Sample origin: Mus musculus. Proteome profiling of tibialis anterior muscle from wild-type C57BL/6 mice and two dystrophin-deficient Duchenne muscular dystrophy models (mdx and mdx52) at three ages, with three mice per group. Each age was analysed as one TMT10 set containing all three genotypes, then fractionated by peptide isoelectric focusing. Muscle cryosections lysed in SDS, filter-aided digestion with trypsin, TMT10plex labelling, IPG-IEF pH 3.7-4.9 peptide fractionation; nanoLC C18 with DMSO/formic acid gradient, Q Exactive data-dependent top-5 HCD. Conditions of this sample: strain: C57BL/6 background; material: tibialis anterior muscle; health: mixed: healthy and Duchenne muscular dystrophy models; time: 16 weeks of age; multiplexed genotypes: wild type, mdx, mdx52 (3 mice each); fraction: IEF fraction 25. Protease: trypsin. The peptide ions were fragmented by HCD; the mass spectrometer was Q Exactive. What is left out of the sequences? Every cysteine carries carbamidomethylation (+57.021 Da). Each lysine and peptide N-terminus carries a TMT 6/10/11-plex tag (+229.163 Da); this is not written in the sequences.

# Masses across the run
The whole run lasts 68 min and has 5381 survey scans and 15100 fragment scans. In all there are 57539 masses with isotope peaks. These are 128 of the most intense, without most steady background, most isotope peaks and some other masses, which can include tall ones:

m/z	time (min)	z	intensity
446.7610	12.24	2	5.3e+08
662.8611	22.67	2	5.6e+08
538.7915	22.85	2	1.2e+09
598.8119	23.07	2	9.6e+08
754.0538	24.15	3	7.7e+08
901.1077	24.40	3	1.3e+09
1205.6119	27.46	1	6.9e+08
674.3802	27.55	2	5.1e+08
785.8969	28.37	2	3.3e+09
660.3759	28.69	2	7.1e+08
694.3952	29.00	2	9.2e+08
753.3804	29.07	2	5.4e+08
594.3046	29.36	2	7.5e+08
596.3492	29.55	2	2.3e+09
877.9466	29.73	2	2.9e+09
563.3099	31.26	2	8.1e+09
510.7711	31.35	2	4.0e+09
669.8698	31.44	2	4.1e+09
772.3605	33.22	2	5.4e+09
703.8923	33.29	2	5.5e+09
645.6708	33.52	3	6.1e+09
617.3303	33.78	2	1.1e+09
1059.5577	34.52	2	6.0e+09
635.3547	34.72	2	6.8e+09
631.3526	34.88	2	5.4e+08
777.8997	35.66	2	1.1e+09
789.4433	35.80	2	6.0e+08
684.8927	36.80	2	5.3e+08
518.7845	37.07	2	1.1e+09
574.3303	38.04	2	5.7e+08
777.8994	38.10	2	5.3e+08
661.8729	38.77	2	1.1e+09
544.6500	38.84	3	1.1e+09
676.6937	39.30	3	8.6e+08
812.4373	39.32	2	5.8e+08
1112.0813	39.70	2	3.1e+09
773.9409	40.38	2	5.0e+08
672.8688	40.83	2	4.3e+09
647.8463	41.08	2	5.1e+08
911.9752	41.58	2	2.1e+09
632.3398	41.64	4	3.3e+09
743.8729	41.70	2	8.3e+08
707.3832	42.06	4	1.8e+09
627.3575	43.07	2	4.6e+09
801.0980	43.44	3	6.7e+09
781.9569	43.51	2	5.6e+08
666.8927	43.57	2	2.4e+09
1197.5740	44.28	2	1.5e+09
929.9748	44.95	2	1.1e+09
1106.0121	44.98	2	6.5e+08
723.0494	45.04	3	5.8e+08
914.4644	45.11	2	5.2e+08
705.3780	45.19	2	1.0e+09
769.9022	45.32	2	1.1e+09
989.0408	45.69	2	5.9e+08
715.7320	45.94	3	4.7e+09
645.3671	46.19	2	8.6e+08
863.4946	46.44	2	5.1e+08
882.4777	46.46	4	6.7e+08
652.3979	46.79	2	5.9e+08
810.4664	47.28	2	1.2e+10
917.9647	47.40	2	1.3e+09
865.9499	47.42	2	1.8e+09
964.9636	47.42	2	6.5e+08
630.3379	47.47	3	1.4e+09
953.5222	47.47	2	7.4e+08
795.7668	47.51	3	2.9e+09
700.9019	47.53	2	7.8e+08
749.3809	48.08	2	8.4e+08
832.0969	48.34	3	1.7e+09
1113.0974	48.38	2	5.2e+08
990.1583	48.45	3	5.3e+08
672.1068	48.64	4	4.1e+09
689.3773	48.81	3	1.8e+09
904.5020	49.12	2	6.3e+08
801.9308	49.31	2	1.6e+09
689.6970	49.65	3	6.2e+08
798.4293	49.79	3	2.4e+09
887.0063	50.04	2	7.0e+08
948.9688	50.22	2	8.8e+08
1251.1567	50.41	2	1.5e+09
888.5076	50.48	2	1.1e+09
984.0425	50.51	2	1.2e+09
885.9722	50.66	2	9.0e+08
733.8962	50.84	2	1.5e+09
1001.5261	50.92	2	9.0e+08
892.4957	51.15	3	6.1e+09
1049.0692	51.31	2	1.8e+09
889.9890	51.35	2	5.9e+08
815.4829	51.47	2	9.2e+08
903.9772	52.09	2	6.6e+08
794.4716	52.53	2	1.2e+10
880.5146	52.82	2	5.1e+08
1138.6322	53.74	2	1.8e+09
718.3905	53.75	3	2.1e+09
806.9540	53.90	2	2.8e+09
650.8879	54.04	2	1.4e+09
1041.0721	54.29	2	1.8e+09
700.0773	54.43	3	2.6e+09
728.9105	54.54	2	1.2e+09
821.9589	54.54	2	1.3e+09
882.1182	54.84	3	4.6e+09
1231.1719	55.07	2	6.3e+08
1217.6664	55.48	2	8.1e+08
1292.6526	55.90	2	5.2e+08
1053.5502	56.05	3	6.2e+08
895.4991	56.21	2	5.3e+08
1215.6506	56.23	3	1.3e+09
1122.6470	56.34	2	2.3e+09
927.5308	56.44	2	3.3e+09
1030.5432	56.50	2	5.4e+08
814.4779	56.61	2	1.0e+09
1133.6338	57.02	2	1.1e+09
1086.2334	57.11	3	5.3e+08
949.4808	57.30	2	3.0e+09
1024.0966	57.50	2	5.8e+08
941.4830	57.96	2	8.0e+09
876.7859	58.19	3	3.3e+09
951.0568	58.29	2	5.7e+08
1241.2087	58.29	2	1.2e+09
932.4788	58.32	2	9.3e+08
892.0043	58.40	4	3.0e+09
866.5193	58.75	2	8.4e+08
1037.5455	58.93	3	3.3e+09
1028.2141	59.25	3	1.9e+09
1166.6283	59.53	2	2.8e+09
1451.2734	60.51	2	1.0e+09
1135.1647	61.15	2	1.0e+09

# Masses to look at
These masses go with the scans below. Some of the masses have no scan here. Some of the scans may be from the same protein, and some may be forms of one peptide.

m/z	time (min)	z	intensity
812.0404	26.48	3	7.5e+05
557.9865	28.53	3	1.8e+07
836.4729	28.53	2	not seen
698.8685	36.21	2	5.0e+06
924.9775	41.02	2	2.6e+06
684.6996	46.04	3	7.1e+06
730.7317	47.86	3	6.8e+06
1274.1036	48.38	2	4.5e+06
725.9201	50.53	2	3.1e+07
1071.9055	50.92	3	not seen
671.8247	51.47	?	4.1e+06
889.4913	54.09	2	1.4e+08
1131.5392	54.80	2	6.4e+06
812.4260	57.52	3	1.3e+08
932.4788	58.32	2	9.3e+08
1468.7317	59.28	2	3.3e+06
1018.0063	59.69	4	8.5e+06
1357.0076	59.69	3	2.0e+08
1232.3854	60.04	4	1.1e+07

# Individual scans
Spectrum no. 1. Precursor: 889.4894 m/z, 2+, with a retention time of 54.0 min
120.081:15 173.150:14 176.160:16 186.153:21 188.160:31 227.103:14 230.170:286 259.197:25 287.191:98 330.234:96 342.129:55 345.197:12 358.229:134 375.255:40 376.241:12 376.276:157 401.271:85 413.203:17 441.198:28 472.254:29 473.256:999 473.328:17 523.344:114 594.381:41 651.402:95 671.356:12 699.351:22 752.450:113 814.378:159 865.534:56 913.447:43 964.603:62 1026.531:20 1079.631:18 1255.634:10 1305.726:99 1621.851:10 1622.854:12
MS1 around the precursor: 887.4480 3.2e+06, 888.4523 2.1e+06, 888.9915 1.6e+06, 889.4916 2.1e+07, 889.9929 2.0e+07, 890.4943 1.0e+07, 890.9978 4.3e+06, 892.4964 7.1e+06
Peak labels: 376.276: y1; 523.344: y2; 594.381: y3; 651.402: y4; 752.450: y5; 865.534: y6; 964.603: y7; 1079.631: y8; 1305.726: y10; 287.191: b1; 358.229: b2; 473.256: b3; 699.351: b5; 814.378: b6; 913.447: b7; 1026.531: b8; 1255.634: b11; 259.197: a1; 330.234: a2; 671.356: a5; 227.103: internal-PE; 342.129: internal-DPE; 441.198: internal-PEDV; 120.081: immonium F; 230.170: tag ion
Rank 1: GADPEDVITGAFK 99%
Source protein: Myosin regulatory light chain 11 (Myl11, P97457)

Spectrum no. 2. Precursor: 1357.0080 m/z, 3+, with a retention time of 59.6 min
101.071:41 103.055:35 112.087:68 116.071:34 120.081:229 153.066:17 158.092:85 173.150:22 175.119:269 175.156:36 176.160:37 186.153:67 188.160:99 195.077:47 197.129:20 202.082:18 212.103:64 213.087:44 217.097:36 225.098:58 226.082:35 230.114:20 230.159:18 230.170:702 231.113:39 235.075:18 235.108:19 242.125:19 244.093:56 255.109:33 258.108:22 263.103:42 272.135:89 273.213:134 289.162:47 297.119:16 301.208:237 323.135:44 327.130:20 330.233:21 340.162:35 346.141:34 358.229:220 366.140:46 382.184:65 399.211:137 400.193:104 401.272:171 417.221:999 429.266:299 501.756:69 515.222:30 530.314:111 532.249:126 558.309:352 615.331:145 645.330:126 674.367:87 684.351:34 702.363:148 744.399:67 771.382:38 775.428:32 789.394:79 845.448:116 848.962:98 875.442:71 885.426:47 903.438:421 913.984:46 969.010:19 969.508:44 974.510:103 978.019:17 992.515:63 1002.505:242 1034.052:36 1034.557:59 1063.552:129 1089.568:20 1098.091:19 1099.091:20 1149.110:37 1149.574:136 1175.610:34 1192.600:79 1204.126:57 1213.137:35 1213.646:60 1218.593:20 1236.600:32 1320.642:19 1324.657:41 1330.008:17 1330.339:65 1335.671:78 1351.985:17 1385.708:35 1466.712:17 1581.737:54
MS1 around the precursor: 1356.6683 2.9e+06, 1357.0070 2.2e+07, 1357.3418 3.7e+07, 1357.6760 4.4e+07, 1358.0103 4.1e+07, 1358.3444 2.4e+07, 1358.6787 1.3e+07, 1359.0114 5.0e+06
Peak labels: 175.119: y1; 289.162: y2; 417.221: y3; 532.249: y4; 645.330: y5; 744.399: y6; 845.448: y7; 992.515: y8; 1063.552: y9; 1192.600: y10; 775.428: y11++; 848.962: y12++; 1034.052: y15++; 1098.091: y16++; 301.208: b1; 358.229: b2; 429.266: b3; 558.309: b4; 615.331: b5; 702.363: b6; 789.394: b7; 903.438: b8; 1002.505: b9; 1149.574: b10; 1236.600: b11; 158.092: y1-NH3; 272.135: y2-NH3; 399.211: y3-H2O; 400.193: y3-NH3; 515.222: y4-NH3; 974.510: y8-H2O; 969.010: y14-NH3++; 1089.568: y16-NH3++; 1204.126: y18-NH3++; 684.351: b6-H2O; 771.382: b7-H2O; 885.426: b8-H2O; 1218.593: b11-H2O; 1466.712: b13-CH4SO; 1581.737: b14-CH4SO; 273.213: a1; 330.233: a2; 401.272: a3; 530.314: a4; 674.367: a6; 875.442: a8; 1335.671: precursor-CH4SO+++; 202.082: internal-SN; 212.103: internal-QT-H2O; 217.097: internal-FS-H2O; 230.114: internal-QT; 235.075: internal-SM(+15.99); 235.108: internal-FS; 244.093: internal-DQ; 258.108: internal-QE; 263.103: internal-FD; 101.071: immonium Q; 112.087: immonium R-NH3; 120.081: immonium F; 230.170: tag ion; 1034.557: y15++ isotope
Rank 1: AGAEGSSNVFSM(+15.99)FDQTQIQEFKEAFTVIDQNR 99%
Source protein: Myosin regulatory light chain 11 (Myl11, P97457)

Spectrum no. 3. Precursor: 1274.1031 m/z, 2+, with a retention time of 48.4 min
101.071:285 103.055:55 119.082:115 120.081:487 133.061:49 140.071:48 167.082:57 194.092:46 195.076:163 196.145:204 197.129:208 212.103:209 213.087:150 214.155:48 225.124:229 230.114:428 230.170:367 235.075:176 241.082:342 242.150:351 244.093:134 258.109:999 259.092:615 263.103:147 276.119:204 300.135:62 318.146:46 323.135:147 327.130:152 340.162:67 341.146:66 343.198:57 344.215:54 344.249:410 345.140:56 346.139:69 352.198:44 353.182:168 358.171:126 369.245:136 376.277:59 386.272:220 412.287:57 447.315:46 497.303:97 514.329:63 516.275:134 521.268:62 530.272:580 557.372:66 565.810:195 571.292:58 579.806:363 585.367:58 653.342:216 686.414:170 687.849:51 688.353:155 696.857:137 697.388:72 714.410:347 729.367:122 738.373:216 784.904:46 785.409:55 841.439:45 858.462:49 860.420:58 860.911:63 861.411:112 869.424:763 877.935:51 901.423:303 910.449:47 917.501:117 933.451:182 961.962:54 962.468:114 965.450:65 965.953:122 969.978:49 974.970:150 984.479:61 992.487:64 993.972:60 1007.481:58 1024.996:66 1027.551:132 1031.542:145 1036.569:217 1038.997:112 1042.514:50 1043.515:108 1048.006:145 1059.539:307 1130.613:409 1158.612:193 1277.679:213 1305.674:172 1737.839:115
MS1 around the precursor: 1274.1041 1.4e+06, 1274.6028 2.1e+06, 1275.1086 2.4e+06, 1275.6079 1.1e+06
Peak labels: 276.119: y2; 386.272: b1; 514.329: b3; 585.367: b4; 714.410: b5; 858.462: b7; 1059.539: b9; 1158.612: b10; 579.806: b10++; 1305.674: b11; 653.342: b11++; 696.857: b12++; 901.423: b15++; 965.450: b16++; 258.109: y2-H2O; 259.092: y2-NH3; 497.303: b3-NH3; 697.388: b5-NH3; 841.439: b7-NH3; 1042.514: b9-NH3; 571.292: b10-NH3++; 687.849: b12-H2O++; 1737.839: b15-CH4SO; 557.372: a4; 686.414: a5; 1031.542: a9; 1130.613: a10; 1277.679: a11; 327.130: internal-DQT-H2O; 340.162: internal-QTQ-H2O; 343.198: internal-TQI; 345.140: internal-DQT; 358.171: internal-QTQ; 101.071: immonium Q; 120.081: immonium F; 230.170: tag ion; 965.953: b16++ isotope
Rank 1: RAGAEGSSNVFSM(+15.99)FDQTQIQE 99%
Source protein: Myosin regulatory light chain 11 (Myl11, P97457)

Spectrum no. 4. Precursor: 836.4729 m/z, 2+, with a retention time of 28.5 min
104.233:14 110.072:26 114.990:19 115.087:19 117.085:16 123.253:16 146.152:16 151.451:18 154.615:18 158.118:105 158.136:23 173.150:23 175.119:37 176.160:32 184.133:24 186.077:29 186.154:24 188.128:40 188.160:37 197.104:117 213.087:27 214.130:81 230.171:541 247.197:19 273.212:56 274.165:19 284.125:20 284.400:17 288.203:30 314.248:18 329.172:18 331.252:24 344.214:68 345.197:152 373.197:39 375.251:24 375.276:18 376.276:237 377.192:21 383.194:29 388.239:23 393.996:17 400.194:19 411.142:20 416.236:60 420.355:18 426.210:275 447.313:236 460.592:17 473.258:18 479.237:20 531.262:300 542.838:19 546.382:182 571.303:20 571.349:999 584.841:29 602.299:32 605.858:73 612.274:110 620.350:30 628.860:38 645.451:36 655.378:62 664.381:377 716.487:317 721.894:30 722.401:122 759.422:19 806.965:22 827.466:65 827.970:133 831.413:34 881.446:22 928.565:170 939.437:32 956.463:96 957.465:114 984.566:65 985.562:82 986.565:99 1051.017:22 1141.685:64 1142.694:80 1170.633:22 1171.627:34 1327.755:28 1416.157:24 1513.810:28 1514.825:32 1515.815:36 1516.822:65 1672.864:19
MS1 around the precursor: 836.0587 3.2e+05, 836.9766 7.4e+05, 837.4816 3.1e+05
Peak labels: 376.276: y1; 447.313: y2; 546.382: y3; 645.451: y4; 716.487: y5; 928.565: y7; 542.838: y8++; 1141.685: y9; 571.349: y9++; 628.860: y10++; 1327.755: y11; 664.381: y11++; 345.197: b1; 416.236: b2; 531.262: b3; 956.463: b7; 620.350: y10-NH3++; 655.378: y11-H2O++; 939.437: b7-NH3; 388.239: a2; 827.466: precursor-H2O++; 827.970: precursor-NH3++; 213.087: internal-PD; 214.130: internal-GR; 284.125: internal-PDA; 383.194: internal-PDAV; 400.194: internal-AN(+0.98)GR; 426.210: internal-N(+0.98)GRP; 230.171: tag ion; 957.465: b7 isotope; 1142.694: y9 isotope
Rank 1: DAN(+0.98)GRPDAVVAK 99%
Source protein: Ubiquitin carboxyl-terminal hydrolase 4 (Usp4, P35123)

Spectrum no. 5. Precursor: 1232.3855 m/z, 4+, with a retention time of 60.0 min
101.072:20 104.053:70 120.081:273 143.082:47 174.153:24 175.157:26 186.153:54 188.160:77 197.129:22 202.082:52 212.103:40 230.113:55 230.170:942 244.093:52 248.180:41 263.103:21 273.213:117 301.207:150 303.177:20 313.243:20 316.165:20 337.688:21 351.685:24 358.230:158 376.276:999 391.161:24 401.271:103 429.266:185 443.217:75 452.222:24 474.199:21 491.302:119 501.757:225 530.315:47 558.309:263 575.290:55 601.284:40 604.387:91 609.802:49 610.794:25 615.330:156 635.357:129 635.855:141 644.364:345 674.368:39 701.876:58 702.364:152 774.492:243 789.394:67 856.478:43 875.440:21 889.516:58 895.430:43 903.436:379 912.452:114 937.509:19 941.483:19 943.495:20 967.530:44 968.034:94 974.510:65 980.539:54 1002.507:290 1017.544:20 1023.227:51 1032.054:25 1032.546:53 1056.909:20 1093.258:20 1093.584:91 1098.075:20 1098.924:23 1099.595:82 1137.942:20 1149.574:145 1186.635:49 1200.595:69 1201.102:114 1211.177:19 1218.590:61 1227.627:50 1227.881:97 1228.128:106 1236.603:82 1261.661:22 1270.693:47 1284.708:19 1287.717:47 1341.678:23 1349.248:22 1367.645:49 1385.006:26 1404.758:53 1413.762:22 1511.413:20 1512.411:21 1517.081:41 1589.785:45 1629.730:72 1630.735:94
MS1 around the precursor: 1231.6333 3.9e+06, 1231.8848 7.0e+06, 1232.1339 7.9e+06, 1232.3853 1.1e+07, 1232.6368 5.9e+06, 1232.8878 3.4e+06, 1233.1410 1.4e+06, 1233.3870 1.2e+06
Peak labels: 376.276: y1; 491.302: y2; 604.387: y3; 774.492: y5; 889.516: y6; 1287.717: y9; 644.364: y9++; 701.876: y10++; 967.530: y15++; 1032.054: y16++; 856.478: y18+++; 1098.924: y24+++; 301.207: b1; 358.230: b2; 429.266: b3; 558.309: b4; 615.330: b5; 702.364: b6; 789.394: b7; 903.436: b8; 1002.507: b9; 1149.574: b10; 1236.603: b11; 1367.645: b12; 1629.730: b14; 1270.693: y9-NH3; 635.357: y9-H2O++; 635.855: y9-NH3++; 1218.590: b11-H2O; 273.213: a1; 401.271: a3; 530.315: a4; 674.368: a6; 875.440: a8; 974.510: a9; 202.082: internal-SN; 212.103: internal-QT-H2O; 230.113: internal-QT; 244.093: internal-DQ; 263.103: internal-FD; 391.161: internal-FDQ; 101.072: immonium Q; 104.053: immonium M; 120.081: immonium F; 230.170: tag ion; 968.034: y15++ isotope; 1630.735: b14 isotope
Rank 1: AGAEGSSNVFSMFDQTQIQEFKEAFTVIDQNRDGIIDK selected as M+3 95%
Source protein: Myosin regulatory light chain 11 (Myl11, P97457)

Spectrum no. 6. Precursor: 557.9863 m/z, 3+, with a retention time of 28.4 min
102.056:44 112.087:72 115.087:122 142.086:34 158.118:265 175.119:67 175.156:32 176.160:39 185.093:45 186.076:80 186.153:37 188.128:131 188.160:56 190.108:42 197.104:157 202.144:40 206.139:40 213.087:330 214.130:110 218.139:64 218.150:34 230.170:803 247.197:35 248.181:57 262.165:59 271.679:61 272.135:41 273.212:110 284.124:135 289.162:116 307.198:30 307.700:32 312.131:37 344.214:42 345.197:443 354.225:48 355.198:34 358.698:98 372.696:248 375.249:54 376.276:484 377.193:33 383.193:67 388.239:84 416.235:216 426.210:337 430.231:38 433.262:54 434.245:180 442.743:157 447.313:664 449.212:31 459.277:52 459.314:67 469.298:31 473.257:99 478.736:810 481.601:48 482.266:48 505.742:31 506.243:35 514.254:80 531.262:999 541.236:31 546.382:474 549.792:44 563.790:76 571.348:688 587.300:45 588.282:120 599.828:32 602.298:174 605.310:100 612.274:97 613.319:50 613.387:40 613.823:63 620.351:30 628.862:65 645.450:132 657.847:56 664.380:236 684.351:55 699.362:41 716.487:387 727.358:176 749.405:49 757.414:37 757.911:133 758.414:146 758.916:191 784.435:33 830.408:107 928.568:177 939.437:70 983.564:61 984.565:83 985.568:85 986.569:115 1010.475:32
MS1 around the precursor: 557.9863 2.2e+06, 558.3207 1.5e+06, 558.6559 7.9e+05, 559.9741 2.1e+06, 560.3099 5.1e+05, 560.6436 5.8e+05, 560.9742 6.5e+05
The same neutral mass as scan 4, in a different charge state and at about the same time. Recurring here: scan 4's y2, y3, y4, y5, y7, y9++, y10++ and y11++.
Peak labels: 376.276: y1; 447.313: y2; 546.382: y3; 645.450: y4; 716.487: y5; 928.568: y7; 571.348: y9++; 628.862: y10++; 664.380: y11++; 345.197: b1; 416.235: b2; 531.262: b3; 588.282: b4; 372.696: b5++; 478.736: b7++; 514.254: b8++; 563.790: b9++; 613.319: b10++; 620.351: y10-NH3++; 727.358: b5-NH3; 939.437: b7-NH3; 1010.475: b8-NH3; 505.742: b8-NH3++; 388.239: a2; 185.093: internal-PD-CO; 213.087: internal-PD; 214.130: internal-GR; 284.124: internal-PDA; 383.193: internal-PDAV; 426.210: internal-N(+0.98)GRP; 112.087: immonium R-NH3; 230.170: tag ion; 506.243: b8-NH3++ isotope; 613.823: b10++ isotope
Rank 1: DAN(+0.98)GRPDAVVAK 99%
Source protein: Ubiquitin carboxyl-terminal hydrolase 4 (Usp4, P35123)

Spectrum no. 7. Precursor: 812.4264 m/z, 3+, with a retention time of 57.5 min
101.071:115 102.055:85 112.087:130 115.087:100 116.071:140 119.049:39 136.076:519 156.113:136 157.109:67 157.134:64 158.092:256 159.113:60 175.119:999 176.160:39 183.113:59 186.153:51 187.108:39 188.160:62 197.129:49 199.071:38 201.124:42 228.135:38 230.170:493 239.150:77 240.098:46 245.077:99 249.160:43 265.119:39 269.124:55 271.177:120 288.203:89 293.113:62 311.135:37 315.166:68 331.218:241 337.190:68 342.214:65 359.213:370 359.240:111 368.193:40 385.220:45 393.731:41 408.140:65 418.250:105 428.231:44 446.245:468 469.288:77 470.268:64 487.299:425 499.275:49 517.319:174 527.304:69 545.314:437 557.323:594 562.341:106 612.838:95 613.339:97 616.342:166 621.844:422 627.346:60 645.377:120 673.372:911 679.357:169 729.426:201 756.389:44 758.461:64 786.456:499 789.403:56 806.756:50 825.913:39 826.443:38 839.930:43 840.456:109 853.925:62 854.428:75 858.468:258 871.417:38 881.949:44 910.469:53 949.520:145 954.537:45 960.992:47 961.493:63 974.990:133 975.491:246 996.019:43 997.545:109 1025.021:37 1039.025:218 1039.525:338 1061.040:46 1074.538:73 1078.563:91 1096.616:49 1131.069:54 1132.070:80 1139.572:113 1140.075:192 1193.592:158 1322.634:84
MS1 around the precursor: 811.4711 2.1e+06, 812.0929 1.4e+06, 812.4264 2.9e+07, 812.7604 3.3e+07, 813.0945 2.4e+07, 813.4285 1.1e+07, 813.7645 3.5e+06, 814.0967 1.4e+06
Peak labels: 175.119: y1; 288.203: y2; 359.240: y3; 487.299: y4; 616.342: y5; 729.426: y6; 858.468: y7; 557.323: y9++; 621.844: y10++; 679.357: y11++; 881.949: y14++; 359.213: b1; 446.245: b2; 545.314: b3; 673.372: b4; 786.456: b5; 949.520: b6; 1078.563: b7; 1193.592: b8; 1322.634: b9; 789.403: b11++; 853.925: b12++; 910.469: b13++; 974.990: b14++; 1039.025: b15++; 1074.538: b16++; 1131.069: b17++; 157.109: y1-H2O; 158.092: y1-NH3; 271.177: y2-NH3; 342.214: y3-NH3; 469.288: y4-H2O; 470.268: y4-NH3; 840.456: y7-H2O; 997.545: y8-NH3; 499.275: y8-NH3++; 1096.616: y9-NH3; 612.838: y10-H2O++; 428.231: b2-H2O; 527.304: b3-H2O; 331.218: a1; 418.250: a2; 517.319: a3; 645.377: a4; 758.461: a5; 806.756: precursor-NH3+++; 159.113: internal-SV-CO; 187.108: internal-SV; 228.135: internal-VQ; 245.077: internal-ED; 265.119: internal-YE-CO; 293.113: internal-YE; 315.166: internal-SVQ; 385.220: internal-EVR; 408.140: internal-YED; 101.071: immonium Q; 102.055: immonium E; 112.087: immonium R-NH3; 136.076: immonium Y; 230.170: tag ion; 613.339: y10-H2O++ isotope; 854.428: b12++ isotope; 975.491: b14++ isotope; 1039.525: b15++ isotope
Rank 1: ESVQLYEDEVRELEQALR 99%
Source protein: Synemin (Synm, Q70IV5)

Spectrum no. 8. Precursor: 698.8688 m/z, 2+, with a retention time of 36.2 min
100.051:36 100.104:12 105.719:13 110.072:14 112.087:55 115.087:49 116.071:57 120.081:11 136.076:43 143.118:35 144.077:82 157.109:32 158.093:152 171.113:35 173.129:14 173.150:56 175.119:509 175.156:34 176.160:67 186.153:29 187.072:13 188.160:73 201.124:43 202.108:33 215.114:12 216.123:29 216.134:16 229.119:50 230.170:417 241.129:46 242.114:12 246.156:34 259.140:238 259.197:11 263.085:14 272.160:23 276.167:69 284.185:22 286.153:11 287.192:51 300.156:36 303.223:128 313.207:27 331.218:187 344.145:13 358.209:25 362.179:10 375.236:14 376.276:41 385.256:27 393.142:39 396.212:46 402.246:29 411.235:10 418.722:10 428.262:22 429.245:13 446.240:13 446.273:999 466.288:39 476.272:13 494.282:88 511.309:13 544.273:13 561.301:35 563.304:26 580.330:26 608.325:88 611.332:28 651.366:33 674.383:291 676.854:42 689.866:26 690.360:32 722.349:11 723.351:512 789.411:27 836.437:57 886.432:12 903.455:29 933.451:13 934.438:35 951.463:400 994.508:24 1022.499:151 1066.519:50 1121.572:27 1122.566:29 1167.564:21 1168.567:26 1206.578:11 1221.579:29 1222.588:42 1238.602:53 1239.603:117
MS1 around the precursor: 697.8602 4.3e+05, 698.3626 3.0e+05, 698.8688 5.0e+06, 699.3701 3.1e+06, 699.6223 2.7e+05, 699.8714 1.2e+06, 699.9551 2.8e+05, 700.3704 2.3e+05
Peak labels: 175.119: y1; 276.167: y2; 375.236: y3; 446.273: y4; 561.301: y5; 674.383: y6; 789.411: y7; 903.455: y8; 1066.519: y9; 331.218: b1; 494.282: b2; 608.325: b3; 723.351: b4; 836.437: b5; 951.463: b6; 1022.499: b7; 1121.572: b8; 157.109: y1-H2O; 158.093: y1-NH3; 259.140: y2-NH3; 358.209: y3-NH3; 428.262: y4-H2O; 429.245: y4-NH3; 544.273: y5-NH3; 886.432: y8-NH3; 476.272: b2-H2O; 933.451: b6-H2O; 934.438: b6-NH3; 303.223: a1; 466.288: a2; 580.330: a3; 994.508: a7; 689.866: precursor-H2O++; 690.360: precursor-NH3++; 143.118: internal-AV-CO; 171.113: internal-AV; 173.129: internal-VT-CO; 187.072: internal-DA; 201.124: internal-VT; 229.119: internal-DI; 272.160: internal-AVT; 300.156: internal-IDA; 344.145: internal-DID; 393.142: internal-YND; 112.087: immonium R-NH3; 136.076: immonium Y; 230.170: tag ion; 1122.566: b8 isotope
Rank 1: TYNDIDAVTR 99%
Source protein: Trafficking kinesin-binding protein 1 (Trak1, Q6PD31)

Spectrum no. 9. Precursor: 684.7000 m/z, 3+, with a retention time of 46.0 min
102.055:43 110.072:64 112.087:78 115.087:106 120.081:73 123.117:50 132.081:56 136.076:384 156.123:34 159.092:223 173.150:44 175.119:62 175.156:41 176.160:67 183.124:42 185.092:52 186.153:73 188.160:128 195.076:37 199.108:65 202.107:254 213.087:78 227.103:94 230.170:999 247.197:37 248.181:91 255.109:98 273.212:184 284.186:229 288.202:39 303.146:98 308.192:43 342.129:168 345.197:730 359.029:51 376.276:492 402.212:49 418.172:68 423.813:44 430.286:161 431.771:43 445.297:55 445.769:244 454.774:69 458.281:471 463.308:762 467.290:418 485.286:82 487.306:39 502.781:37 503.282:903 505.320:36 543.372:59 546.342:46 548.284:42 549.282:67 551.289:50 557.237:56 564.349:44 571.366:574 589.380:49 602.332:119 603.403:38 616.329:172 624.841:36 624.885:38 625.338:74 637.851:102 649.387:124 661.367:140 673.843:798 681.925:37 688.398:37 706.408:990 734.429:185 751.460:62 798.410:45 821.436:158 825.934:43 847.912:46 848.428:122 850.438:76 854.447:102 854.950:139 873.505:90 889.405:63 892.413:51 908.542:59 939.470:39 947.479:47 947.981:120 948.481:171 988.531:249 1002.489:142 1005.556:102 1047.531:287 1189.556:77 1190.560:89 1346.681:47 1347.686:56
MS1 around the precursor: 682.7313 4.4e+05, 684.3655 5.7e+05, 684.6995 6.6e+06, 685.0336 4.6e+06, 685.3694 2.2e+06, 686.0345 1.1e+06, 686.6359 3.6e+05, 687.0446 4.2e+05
Peak labels: 376.276: y1; 463.308: y2; 649.387: y3; 706.408: y4; 821.436: y5; 1047.531: y7; 854.447: y12++; 345.197: b1; 458.281: b2; 571.366: b3; 734.429: b4; 445.769: b5++; 1005.556: b6; 503.282: b6++; 616.329: b8++; 1346.681: b9; 673.843: b9++; 445.297: y2-H2O; 688.398: y4-H2O; 402.212: y5-H2O++; 873.505: b5-NH3; 988.531: b6-NH3; 430.286: a2; 543.372: a3; 185.092: internal-DP-CO; 199.108: internal-PE-CO; 213.087: internal-DP; 227.103: internal-PE; 342.129: internal-DPE; 546.342: internal-ILYR; 548.284: internal-LYRD; 102.055: immonium E; 112.087: immonium R-NH3; 136.076: immonium Y; 159.092: immonium W; 230.170: tag ion; 854.950: y12++ isotope; 1347.686: b9 isotope
Rank 1: DILYRDPEN(+0.98)GWSK 99%
Source protein: Kelch-like protein 31 (Klhl31, Q8BWA5)

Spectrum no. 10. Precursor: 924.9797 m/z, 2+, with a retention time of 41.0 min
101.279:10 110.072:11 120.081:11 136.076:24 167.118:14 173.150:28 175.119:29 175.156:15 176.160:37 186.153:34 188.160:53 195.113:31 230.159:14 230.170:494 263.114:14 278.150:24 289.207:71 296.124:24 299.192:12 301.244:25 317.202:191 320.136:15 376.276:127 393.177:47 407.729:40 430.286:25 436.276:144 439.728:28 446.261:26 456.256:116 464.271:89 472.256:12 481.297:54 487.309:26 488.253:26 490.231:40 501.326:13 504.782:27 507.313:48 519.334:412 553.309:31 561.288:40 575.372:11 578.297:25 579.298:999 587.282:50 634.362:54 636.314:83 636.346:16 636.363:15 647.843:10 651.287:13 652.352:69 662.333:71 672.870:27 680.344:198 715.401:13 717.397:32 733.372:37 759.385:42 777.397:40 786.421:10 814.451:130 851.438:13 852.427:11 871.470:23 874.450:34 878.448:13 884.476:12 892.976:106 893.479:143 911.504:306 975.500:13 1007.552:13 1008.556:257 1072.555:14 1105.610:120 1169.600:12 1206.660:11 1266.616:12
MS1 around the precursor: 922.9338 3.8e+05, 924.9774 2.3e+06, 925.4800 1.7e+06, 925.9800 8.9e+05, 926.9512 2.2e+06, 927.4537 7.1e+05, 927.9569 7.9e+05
Peak labels: 376.276: y1; 519.334: y2; 634.362: y3; 878.448: y5; 975.500: y6; 488.253: y6++; 1072.555: y7; 1169.600: y8; 317.202: b1; 464.271: b2; 579.298: b3; 680.344: b4; 777.397: b5; 874.450: b6; 501.326: y2-H2O; 717.397: y4-CH4SO; 814.451: y5-CH4SO; 911.504: y6-CH4SO; 456.256: y6-CH4SO++; 1008.556: y7-CH4SO; 1105.610: y8-CH4SO; 1206.660: y9-CH4SO; 446.261: b2-H2O; 561.288: b3-H2O; 662.333: b4-H2O; 759.385: b5-H2O; 1266.616: b10-CH4SO; 289.207: a1; 436.276: a2; 652.352: a4; 892.976: precursor-CH4SO++; 167.118: internal-PP-CO; 195.113: internal-PP; 120.081: immonium F; 230.170: tag ion; 893.479: precursor-CH4SO++ isotope
Rank 1: SFDTPPPPM(+15.99)DE(+14.02)K 80%; alternatively SFDTPPPP(+15.99)MDE(+14.02)K 5%
Source protein: Phosphoglycerate mutase 2 (Pgam2, O70250)

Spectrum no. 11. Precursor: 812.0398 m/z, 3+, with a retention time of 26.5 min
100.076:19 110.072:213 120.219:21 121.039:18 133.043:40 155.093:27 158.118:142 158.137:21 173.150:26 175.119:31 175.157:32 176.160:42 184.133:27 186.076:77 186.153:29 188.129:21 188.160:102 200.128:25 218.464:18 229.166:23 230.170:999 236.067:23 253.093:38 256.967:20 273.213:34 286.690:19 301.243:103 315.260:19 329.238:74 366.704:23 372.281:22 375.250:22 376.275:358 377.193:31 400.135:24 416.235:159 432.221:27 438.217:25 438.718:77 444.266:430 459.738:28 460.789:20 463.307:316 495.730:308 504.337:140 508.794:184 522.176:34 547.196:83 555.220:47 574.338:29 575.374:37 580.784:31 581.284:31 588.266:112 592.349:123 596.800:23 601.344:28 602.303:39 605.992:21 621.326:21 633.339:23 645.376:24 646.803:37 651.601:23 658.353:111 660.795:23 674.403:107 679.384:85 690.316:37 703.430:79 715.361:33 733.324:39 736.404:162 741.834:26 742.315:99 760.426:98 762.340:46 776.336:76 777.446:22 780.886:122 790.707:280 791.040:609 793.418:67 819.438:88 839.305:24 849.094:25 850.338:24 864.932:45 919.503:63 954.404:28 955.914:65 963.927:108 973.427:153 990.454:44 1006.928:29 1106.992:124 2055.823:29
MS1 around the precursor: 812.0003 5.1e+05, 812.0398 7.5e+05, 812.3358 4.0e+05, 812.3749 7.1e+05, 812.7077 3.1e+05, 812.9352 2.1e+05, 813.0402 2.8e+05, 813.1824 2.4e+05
Peak labels: 376.275: y1; 463.307: y2; 592.349: y3; 679.384: y4; 736.404: y5; 329.238: b1; 444.266: b2; 438.217: b5++; 990.454: b6; 495.730: b6++; 580.784: b8++; 660.795: b9++; 776.336: b12++; 574.338: y3-H2O; 819.438: y6-CH4SO; 973.427: b6-NH3; 301.243: a1; 790.707: precursor-CH4SO+++; 547.196: internal-DCRN(+0.98); 133.043: immonium C(cam); 230.170: tag ion; 581.284: b8++ isotope; 791.040: precursor-CH4SO+++ isotope
Rank 1: VDCRN(+0.98)DLGCSGSM(+15.99)GSESK 98%
Source protein: Immunoglobulin-like and fibronectin type III domain-containing protein 1 (Igfn1, Q3KNY0)

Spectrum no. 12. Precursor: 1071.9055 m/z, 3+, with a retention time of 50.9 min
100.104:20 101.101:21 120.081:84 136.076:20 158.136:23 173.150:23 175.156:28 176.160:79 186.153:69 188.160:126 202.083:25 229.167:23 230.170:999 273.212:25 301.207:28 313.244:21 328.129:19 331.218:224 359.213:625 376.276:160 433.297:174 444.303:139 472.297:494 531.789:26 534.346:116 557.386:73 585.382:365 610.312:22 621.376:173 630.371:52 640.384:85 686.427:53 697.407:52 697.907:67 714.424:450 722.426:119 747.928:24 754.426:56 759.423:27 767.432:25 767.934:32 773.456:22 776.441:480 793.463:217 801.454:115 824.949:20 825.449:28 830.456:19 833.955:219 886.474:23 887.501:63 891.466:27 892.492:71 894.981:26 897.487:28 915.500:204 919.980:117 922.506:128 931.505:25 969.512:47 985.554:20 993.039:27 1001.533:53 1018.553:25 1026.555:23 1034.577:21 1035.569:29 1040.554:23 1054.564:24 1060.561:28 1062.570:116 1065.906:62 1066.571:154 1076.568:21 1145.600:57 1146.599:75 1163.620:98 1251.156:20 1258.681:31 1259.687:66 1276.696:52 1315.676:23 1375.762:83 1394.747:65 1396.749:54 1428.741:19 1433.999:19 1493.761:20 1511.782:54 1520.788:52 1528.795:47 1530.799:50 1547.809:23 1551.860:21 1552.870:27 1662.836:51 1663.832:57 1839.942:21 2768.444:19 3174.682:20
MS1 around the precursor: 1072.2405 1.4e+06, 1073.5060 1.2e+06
Peak labels: 376.276: y1; 433.297: y2; 534.346: y3; 621.376: y4; 722.426: y5; 793.463: y6; 922.506: y7; 640.384: y8++; 697.407: y9++; 747.928: y10++; 1551.860: y11; 776.441: y11++; 833.955: y12++; 891.466: y13++; 919.980: y14++; 969.512: y15++; 1076.568: y17++; 359.213: b1; 472.297: b2; 585.382: b3; 714.424: b4; 801.454: b5; 915.500: b6; 1062.570: b7; 1163.620: b8; 1276.696: b9; 1375.762: b10; 1547.809: b12; 1662.836: b13; 1146.599: b17++; 767.432: y11-H2O++; 767.934: y11-NH3++; 824.949: y12-H2O++; 825.449: y12-NH3++; 897.487: b6-H2O; 1145.600: b8-H2O; 1258.681: b9-H2O; 1530.799: b12-NH3; 331.218: a1; 444.303: a2; 557.386: a3; 686.427: a4; 773.456: a5; 887.501: a6; 1034.577: a7; 1065.906: precursor-H2O+++; 202.083: internal-SN; 120.081: immonium F; 230.170: tag ion; 697.907: y9++ isotope; 1552.870: y11 isotope; 1663.832: b13 isotope
Rank 1: ELLESNFTLVGDDGTNKEATSTGK 99%
Source protein: PAT complex subunit CCDC47 (Ccdc47, Q9D024)

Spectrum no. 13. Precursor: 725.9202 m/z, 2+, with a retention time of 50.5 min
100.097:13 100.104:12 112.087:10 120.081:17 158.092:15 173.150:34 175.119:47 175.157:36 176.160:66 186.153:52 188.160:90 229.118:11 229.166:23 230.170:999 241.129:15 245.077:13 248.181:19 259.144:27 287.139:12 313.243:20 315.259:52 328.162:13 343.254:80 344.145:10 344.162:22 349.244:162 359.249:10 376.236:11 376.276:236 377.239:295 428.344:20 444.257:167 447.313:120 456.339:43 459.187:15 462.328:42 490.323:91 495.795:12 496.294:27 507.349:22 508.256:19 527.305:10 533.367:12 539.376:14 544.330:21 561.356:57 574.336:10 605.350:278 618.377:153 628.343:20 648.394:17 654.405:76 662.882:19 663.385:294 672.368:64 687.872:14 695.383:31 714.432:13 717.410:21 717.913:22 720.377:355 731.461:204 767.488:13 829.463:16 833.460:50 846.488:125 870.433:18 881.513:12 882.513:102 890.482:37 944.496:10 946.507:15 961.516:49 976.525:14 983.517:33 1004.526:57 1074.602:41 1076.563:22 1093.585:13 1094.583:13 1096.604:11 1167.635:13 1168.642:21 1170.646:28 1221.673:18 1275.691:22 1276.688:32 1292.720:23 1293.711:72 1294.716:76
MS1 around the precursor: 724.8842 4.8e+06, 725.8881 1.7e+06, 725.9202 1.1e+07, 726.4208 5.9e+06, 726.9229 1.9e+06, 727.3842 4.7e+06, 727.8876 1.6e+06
Peak labels: 376.276: y1; 447.313: y2; 561.356: y3; 618.377: y4; 731.461: y5; 846.488: y6; 961.516: y7; 1074.602: y8; 377.239: b1; 490.323: b2; 605.350: b3; 720.377: b4; 833.460: b5; 890.482: b6; 1004.526: b7; 359.249: y1-NH3; 544.330: y3-NH3; 714.432: y5-NH3; 829.463: y6-NH3; 944.496: y7-NH3; 349.244: a1; 462.328: a2; 976.525: a7; 717.410: precursor-NH3++; 229.118: internal-LD; 344.145: internal-LDD; 120.081: immonium F; 230.170: tag ion; 717.913: precursor-NH3++ isotope
Rank 1: FLDDLGNAK 99%
Source protein: BAG family molecular chaperone regulator 2 (Bag2, Q91YN9)

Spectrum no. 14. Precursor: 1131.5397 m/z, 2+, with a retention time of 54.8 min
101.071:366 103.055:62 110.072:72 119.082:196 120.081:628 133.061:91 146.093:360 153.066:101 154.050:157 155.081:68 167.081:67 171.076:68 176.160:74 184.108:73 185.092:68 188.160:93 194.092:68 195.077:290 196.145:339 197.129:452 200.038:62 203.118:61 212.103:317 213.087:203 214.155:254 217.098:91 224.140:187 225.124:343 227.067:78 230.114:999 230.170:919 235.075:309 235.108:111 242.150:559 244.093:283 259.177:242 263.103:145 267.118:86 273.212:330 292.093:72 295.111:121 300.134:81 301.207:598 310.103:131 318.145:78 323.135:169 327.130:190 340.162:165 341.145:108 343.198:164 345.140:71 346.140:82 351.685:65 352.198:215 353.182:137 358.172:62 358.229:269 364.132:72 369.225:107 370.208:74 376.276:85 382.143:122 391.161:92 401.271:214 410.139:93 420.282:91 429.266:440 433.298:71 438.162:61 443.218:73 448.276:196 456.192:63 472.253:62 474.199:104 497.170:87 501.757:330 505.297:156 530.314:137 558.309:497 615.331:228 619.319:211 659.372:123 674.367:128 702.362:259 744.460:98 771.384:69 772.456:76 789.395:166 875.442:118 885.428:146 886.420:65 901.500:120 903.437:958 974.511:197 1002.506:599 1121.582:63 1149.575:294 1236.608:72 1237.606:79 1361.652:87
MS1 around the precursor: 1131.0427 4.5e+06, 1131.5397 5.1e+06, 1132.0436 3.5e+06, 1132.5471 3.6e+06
Compared with scan 2, this peptide measures about 1806.94 Da lighter. The peaks in common include that scan's b4, b5, b6, b7, b8, b9, b10 and b11.
Peak labels: 301.207: b1; 358.229: b2; 429.266: b3; 558.309: b4; 615.331: b5; 702.362: b6; 789.395: b7; 903.437: b8; 1002.506: b9; 1149.575: b10; 1236.608: b11; 242.150: y2-H2O; 370.208: y3-H2O; 771.384: b7-H2O; 885.428: b8-H2O; 273.212: a1; 401.271: a3; 530.314: a4; 674.367: a6; 875.442: a8; 974.511: a9; 1121.582: a10; 327.130: internal-DQT-H2O; 340.162: internal-QTQ-H2O; 343.198: internal-TQI; 345.140: internal-DQT; 358.172: internal-QTQ; 364.132: internal-FSM(+15.99)-H2O; 382.143: internal-FSM(+15.99); 391.161: internal-FDQ; 410.139: internal-M(+15.99)FD; 497.170: internal-SM(+15.99)FD; 101.071: immonium Q; 120.081: immonium F; 230.170: tag ion; 1237.606: b11 isotope
Rank 1: AGAEGSSNVFSM(+15.99)FDQTQIQ 90%
Source protein: Myosin regulatory light chain 11 (Myl11, P97457)

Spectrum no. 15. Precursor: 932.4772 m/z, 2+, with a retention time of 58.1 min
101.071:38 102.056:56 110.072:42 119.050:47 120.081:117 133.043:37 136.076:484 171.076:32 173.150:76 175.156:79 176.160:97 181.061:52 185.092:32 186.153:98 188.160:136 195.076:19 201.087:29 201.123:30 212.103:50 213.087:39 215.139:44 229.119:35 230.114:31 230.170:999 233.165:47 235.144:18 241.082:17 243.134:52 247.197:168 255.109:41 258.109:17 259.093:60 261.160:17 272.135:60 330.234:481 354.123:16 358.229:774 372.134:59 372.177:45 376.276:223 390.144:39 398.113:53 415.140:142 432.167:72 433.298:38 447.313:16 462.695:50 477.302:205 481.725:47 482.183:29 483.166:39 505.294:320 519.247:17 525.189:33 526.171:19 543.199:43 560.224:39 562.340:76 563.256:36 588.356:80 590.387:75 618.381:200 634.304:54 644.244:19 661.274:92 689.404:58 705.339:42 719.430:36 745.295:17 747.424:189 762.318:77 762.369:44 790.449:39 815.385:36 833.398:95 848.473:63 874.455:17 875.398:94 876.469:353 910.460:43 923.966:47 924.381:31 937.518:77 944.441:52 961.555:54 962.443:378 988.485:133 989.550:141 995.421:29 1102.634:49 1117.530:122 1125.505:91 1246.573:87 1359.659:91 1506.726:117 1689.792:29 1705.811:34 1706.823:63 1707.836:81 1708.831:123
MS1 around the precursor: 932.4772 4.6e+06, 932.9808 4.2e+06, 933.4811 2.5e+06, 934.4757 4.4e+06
Peak labels: 272.135: y2; 432.167: y3; 560.224: y4; 661.274: y5; 762.318: y6; 875.398: y7; 988.485: y8; 1117.530: y9; 1246.573: y10; 1359.659: y11; 1506.726: y12; 358.229: b1; 505.294: b2; 618.381: b3; 747.424: b4; 876.469: b5; 989.550: b6; 1102.634: b7; 255.109: y2-NH3; 415.140: y3-NH3; 543.199: y4-NH3; 644.244: y5-NH3; 745.295: y6-NH3; 330.234: a1; 477.302: a2; 590.387: a3; 719.430: a4; 848.473: a5; 961.555: a6; 923.966: precursor-NH3++; 212.103: internal-TQ-H2O; 215.139: internal-LT; 230.114: internal-TQ; 233.165: internal-FL-CO; 241.082: internal-EE-H2O; 243.134: internal-LE; 259.093: internal-EE; 261.160: internal-FL; 372.134: internal-TQC-H2O; 372.177: internal-LEE; 390.144: internal-TQC; 519.247: internal-FLEE; 101.071: immonium Q; 102.056: immonium E; 120.081: immonium F; 133.043: immonium C(cam); 230.170: tag ion
Rank 1: QFLEELLTTQCD(-18.01)R 70%
Source protein: Myosin regulatory light chain 11 (Myl11, P97457), if the peptide is right

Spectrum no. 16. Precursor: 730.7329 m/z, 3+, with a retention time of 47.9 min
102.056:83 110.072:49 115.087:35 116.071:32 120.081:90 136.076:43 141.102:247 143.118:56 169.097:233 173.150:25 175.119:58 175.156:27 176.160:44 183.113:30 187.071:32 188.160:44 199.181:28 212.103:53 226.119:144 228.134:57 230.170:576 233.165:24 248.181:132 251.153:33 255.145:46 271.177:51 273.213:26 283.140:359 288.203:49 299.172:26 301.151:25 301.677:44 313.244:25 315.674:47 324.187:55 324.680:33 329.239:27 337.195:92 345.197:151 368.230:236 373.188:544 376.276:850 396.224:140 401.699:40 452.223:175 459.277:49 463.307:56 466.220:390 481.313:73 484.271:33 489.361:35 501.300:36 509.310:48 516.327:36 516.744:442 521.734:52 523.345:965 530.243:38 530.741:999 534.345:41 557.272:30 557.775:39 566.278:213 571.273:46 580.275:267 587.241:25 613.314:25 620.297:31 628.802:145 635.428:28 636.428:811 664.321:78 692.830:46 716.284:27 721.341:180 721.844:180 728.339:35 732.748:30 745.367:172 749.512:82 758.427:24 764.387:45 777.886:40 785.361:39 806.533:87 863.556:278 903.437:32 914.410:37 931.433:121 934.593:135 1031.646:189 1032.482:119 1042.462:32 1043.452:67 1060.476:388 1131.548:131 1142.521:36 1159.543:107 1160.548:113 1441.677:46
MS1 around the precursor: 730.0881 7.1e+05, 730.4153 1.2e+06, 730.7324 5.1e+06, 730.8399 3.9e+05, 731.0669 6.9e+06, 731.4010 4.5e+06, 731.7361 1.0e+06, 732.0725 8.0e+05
Peak labels: 376.276: y1; 523.345: y2; 636.428: y3; 749.512: y4; 806.533: y5; 863.556: y6; 934.593: y7; 1031.646: y8; 516.327: y8++; 345.197: b1; 501.300: b2; 251.153: b2++; 315.674: b3++; 745.367: b4; 373.188: b4++; 401.699: b5++; 931.433: b6; 466.220: b6++; 1060.476: b7; 530.741: b7++; 1159.543: b8; 580.275: b8++; 628.802: b9++; 664.321: b10++; 692.830: b11++; 1441.677: b12; 721.341: b12++; 777.886: b13++; 484.271: b2-NH3; 613.314: b3-NH3; 728.339: b4-NH3; 785.361: b5-NH3; 914.410: b6-NH3; 1042.462: b7-H2O; 1043.452: b7-NH3; 521.734: b7-H2O++; 1142.521: b8-NH3; 571.273: b8-H2O++; 903.437: a6; 1032.482: a7; 1131.548: a8; 141.102: internal-PA-CO; 169.097: internal-PA; 187.071: internal-GE; 226.119: internal-PAG; 228.134: internal-GGI; 283.140: internal-PAGG; 299.172: internal-AGGI; 396.224: internal-PAGGI; 509.310: internal-PAGGIL; 102.056: immonium E; 120.081: immonium F; 230.170: tag ion; 721.844: b12++ isotope; 1160.548: b8 isotope
Rank 1: DREDGEEVPAGGILFK 99%
Source protein: Synemin (Synm, Q70IV5)

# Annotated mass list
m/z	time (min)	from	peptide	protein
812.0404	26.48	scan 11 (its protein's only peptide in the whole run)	VDCRN(+0.98)DLGCSGSM(+15.99)GSESK	Igfn1 (rests on one peptide)
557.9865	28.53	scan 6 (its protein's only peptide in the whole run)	DAN(+0.98)GRPDAVVAK	Usp4 (rests on one peptide)
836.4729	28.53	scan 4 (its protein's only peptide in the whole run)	DAN(+0.98)GRPDAVVAK	Usp4 (rests on one peptide)
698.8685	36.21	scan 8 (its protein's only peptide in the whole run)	TYNDIDAVTR	Trak1 (rests on one peptide)
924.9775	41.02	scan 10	SFDTPPPPM(+15.99)DE(+14.02)K (site uncertain)	Pgam2
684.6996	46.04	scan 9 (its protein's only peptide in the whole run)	DILYRDPEN(+0.98)GWSK	Klhl31 (rests on one peptide)
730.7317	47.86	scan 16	DREDGEEVPAGGILFK	Synm
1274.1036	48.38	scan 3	RAGAEGSSNVFSM(+15.99)FDQTQIQE	Myl11
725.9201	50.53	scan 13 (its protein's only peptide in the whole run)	FLDDLGNAK	Bag2 (rests on one peptide)
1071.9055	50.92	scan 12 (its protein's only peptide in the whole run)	ELLESNFTLVGDDGTNKEATSTGK	Ccdc47 (rests on one peptide)
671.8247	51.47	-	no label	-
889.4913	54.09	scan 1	GADPEDVITGAFK	Myl11
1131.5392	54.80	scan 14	AGAEGSSNVFSM(+15.99)FDQTQIQ	Myl11
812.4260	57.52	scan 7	ESVQLYEDEVRELEQALR	Synm
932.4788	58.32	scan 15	QFLEELLTTQCD(-18.01)R (uncertain)	Myl11, if the peptide is right
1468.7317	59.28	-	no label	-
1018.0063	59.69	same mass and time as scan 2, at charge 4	AGAEGSSNVFSM(+15.99)FDQTQIQEFKEAFTVIDQNR	Myl11
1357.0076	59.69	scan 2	AGAEGSSNVFSM(+15.99)FDQTQIQEFKEAFTVIDQNR	Myl11
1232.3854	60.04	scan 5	AGAEGSSNVFSMFDQTQIQEFKEAFTVIDQNRDGIIDK selected as M+3	Myl11

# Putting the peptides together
- Scans 1, 2, 3, 5 and 14: 5 peptides of Myosin regulatory light chain 11 (Myl11, P97457). These scans cover residues 9-47 and 93-105 of its 169 residues. Scan 15 may belong here too.
- Scans 7 and 16: 2 peptides of Synemin (Synm, Q70IV5). These scans cover residues 197-214 and 1051-1066 of its 1561 residues.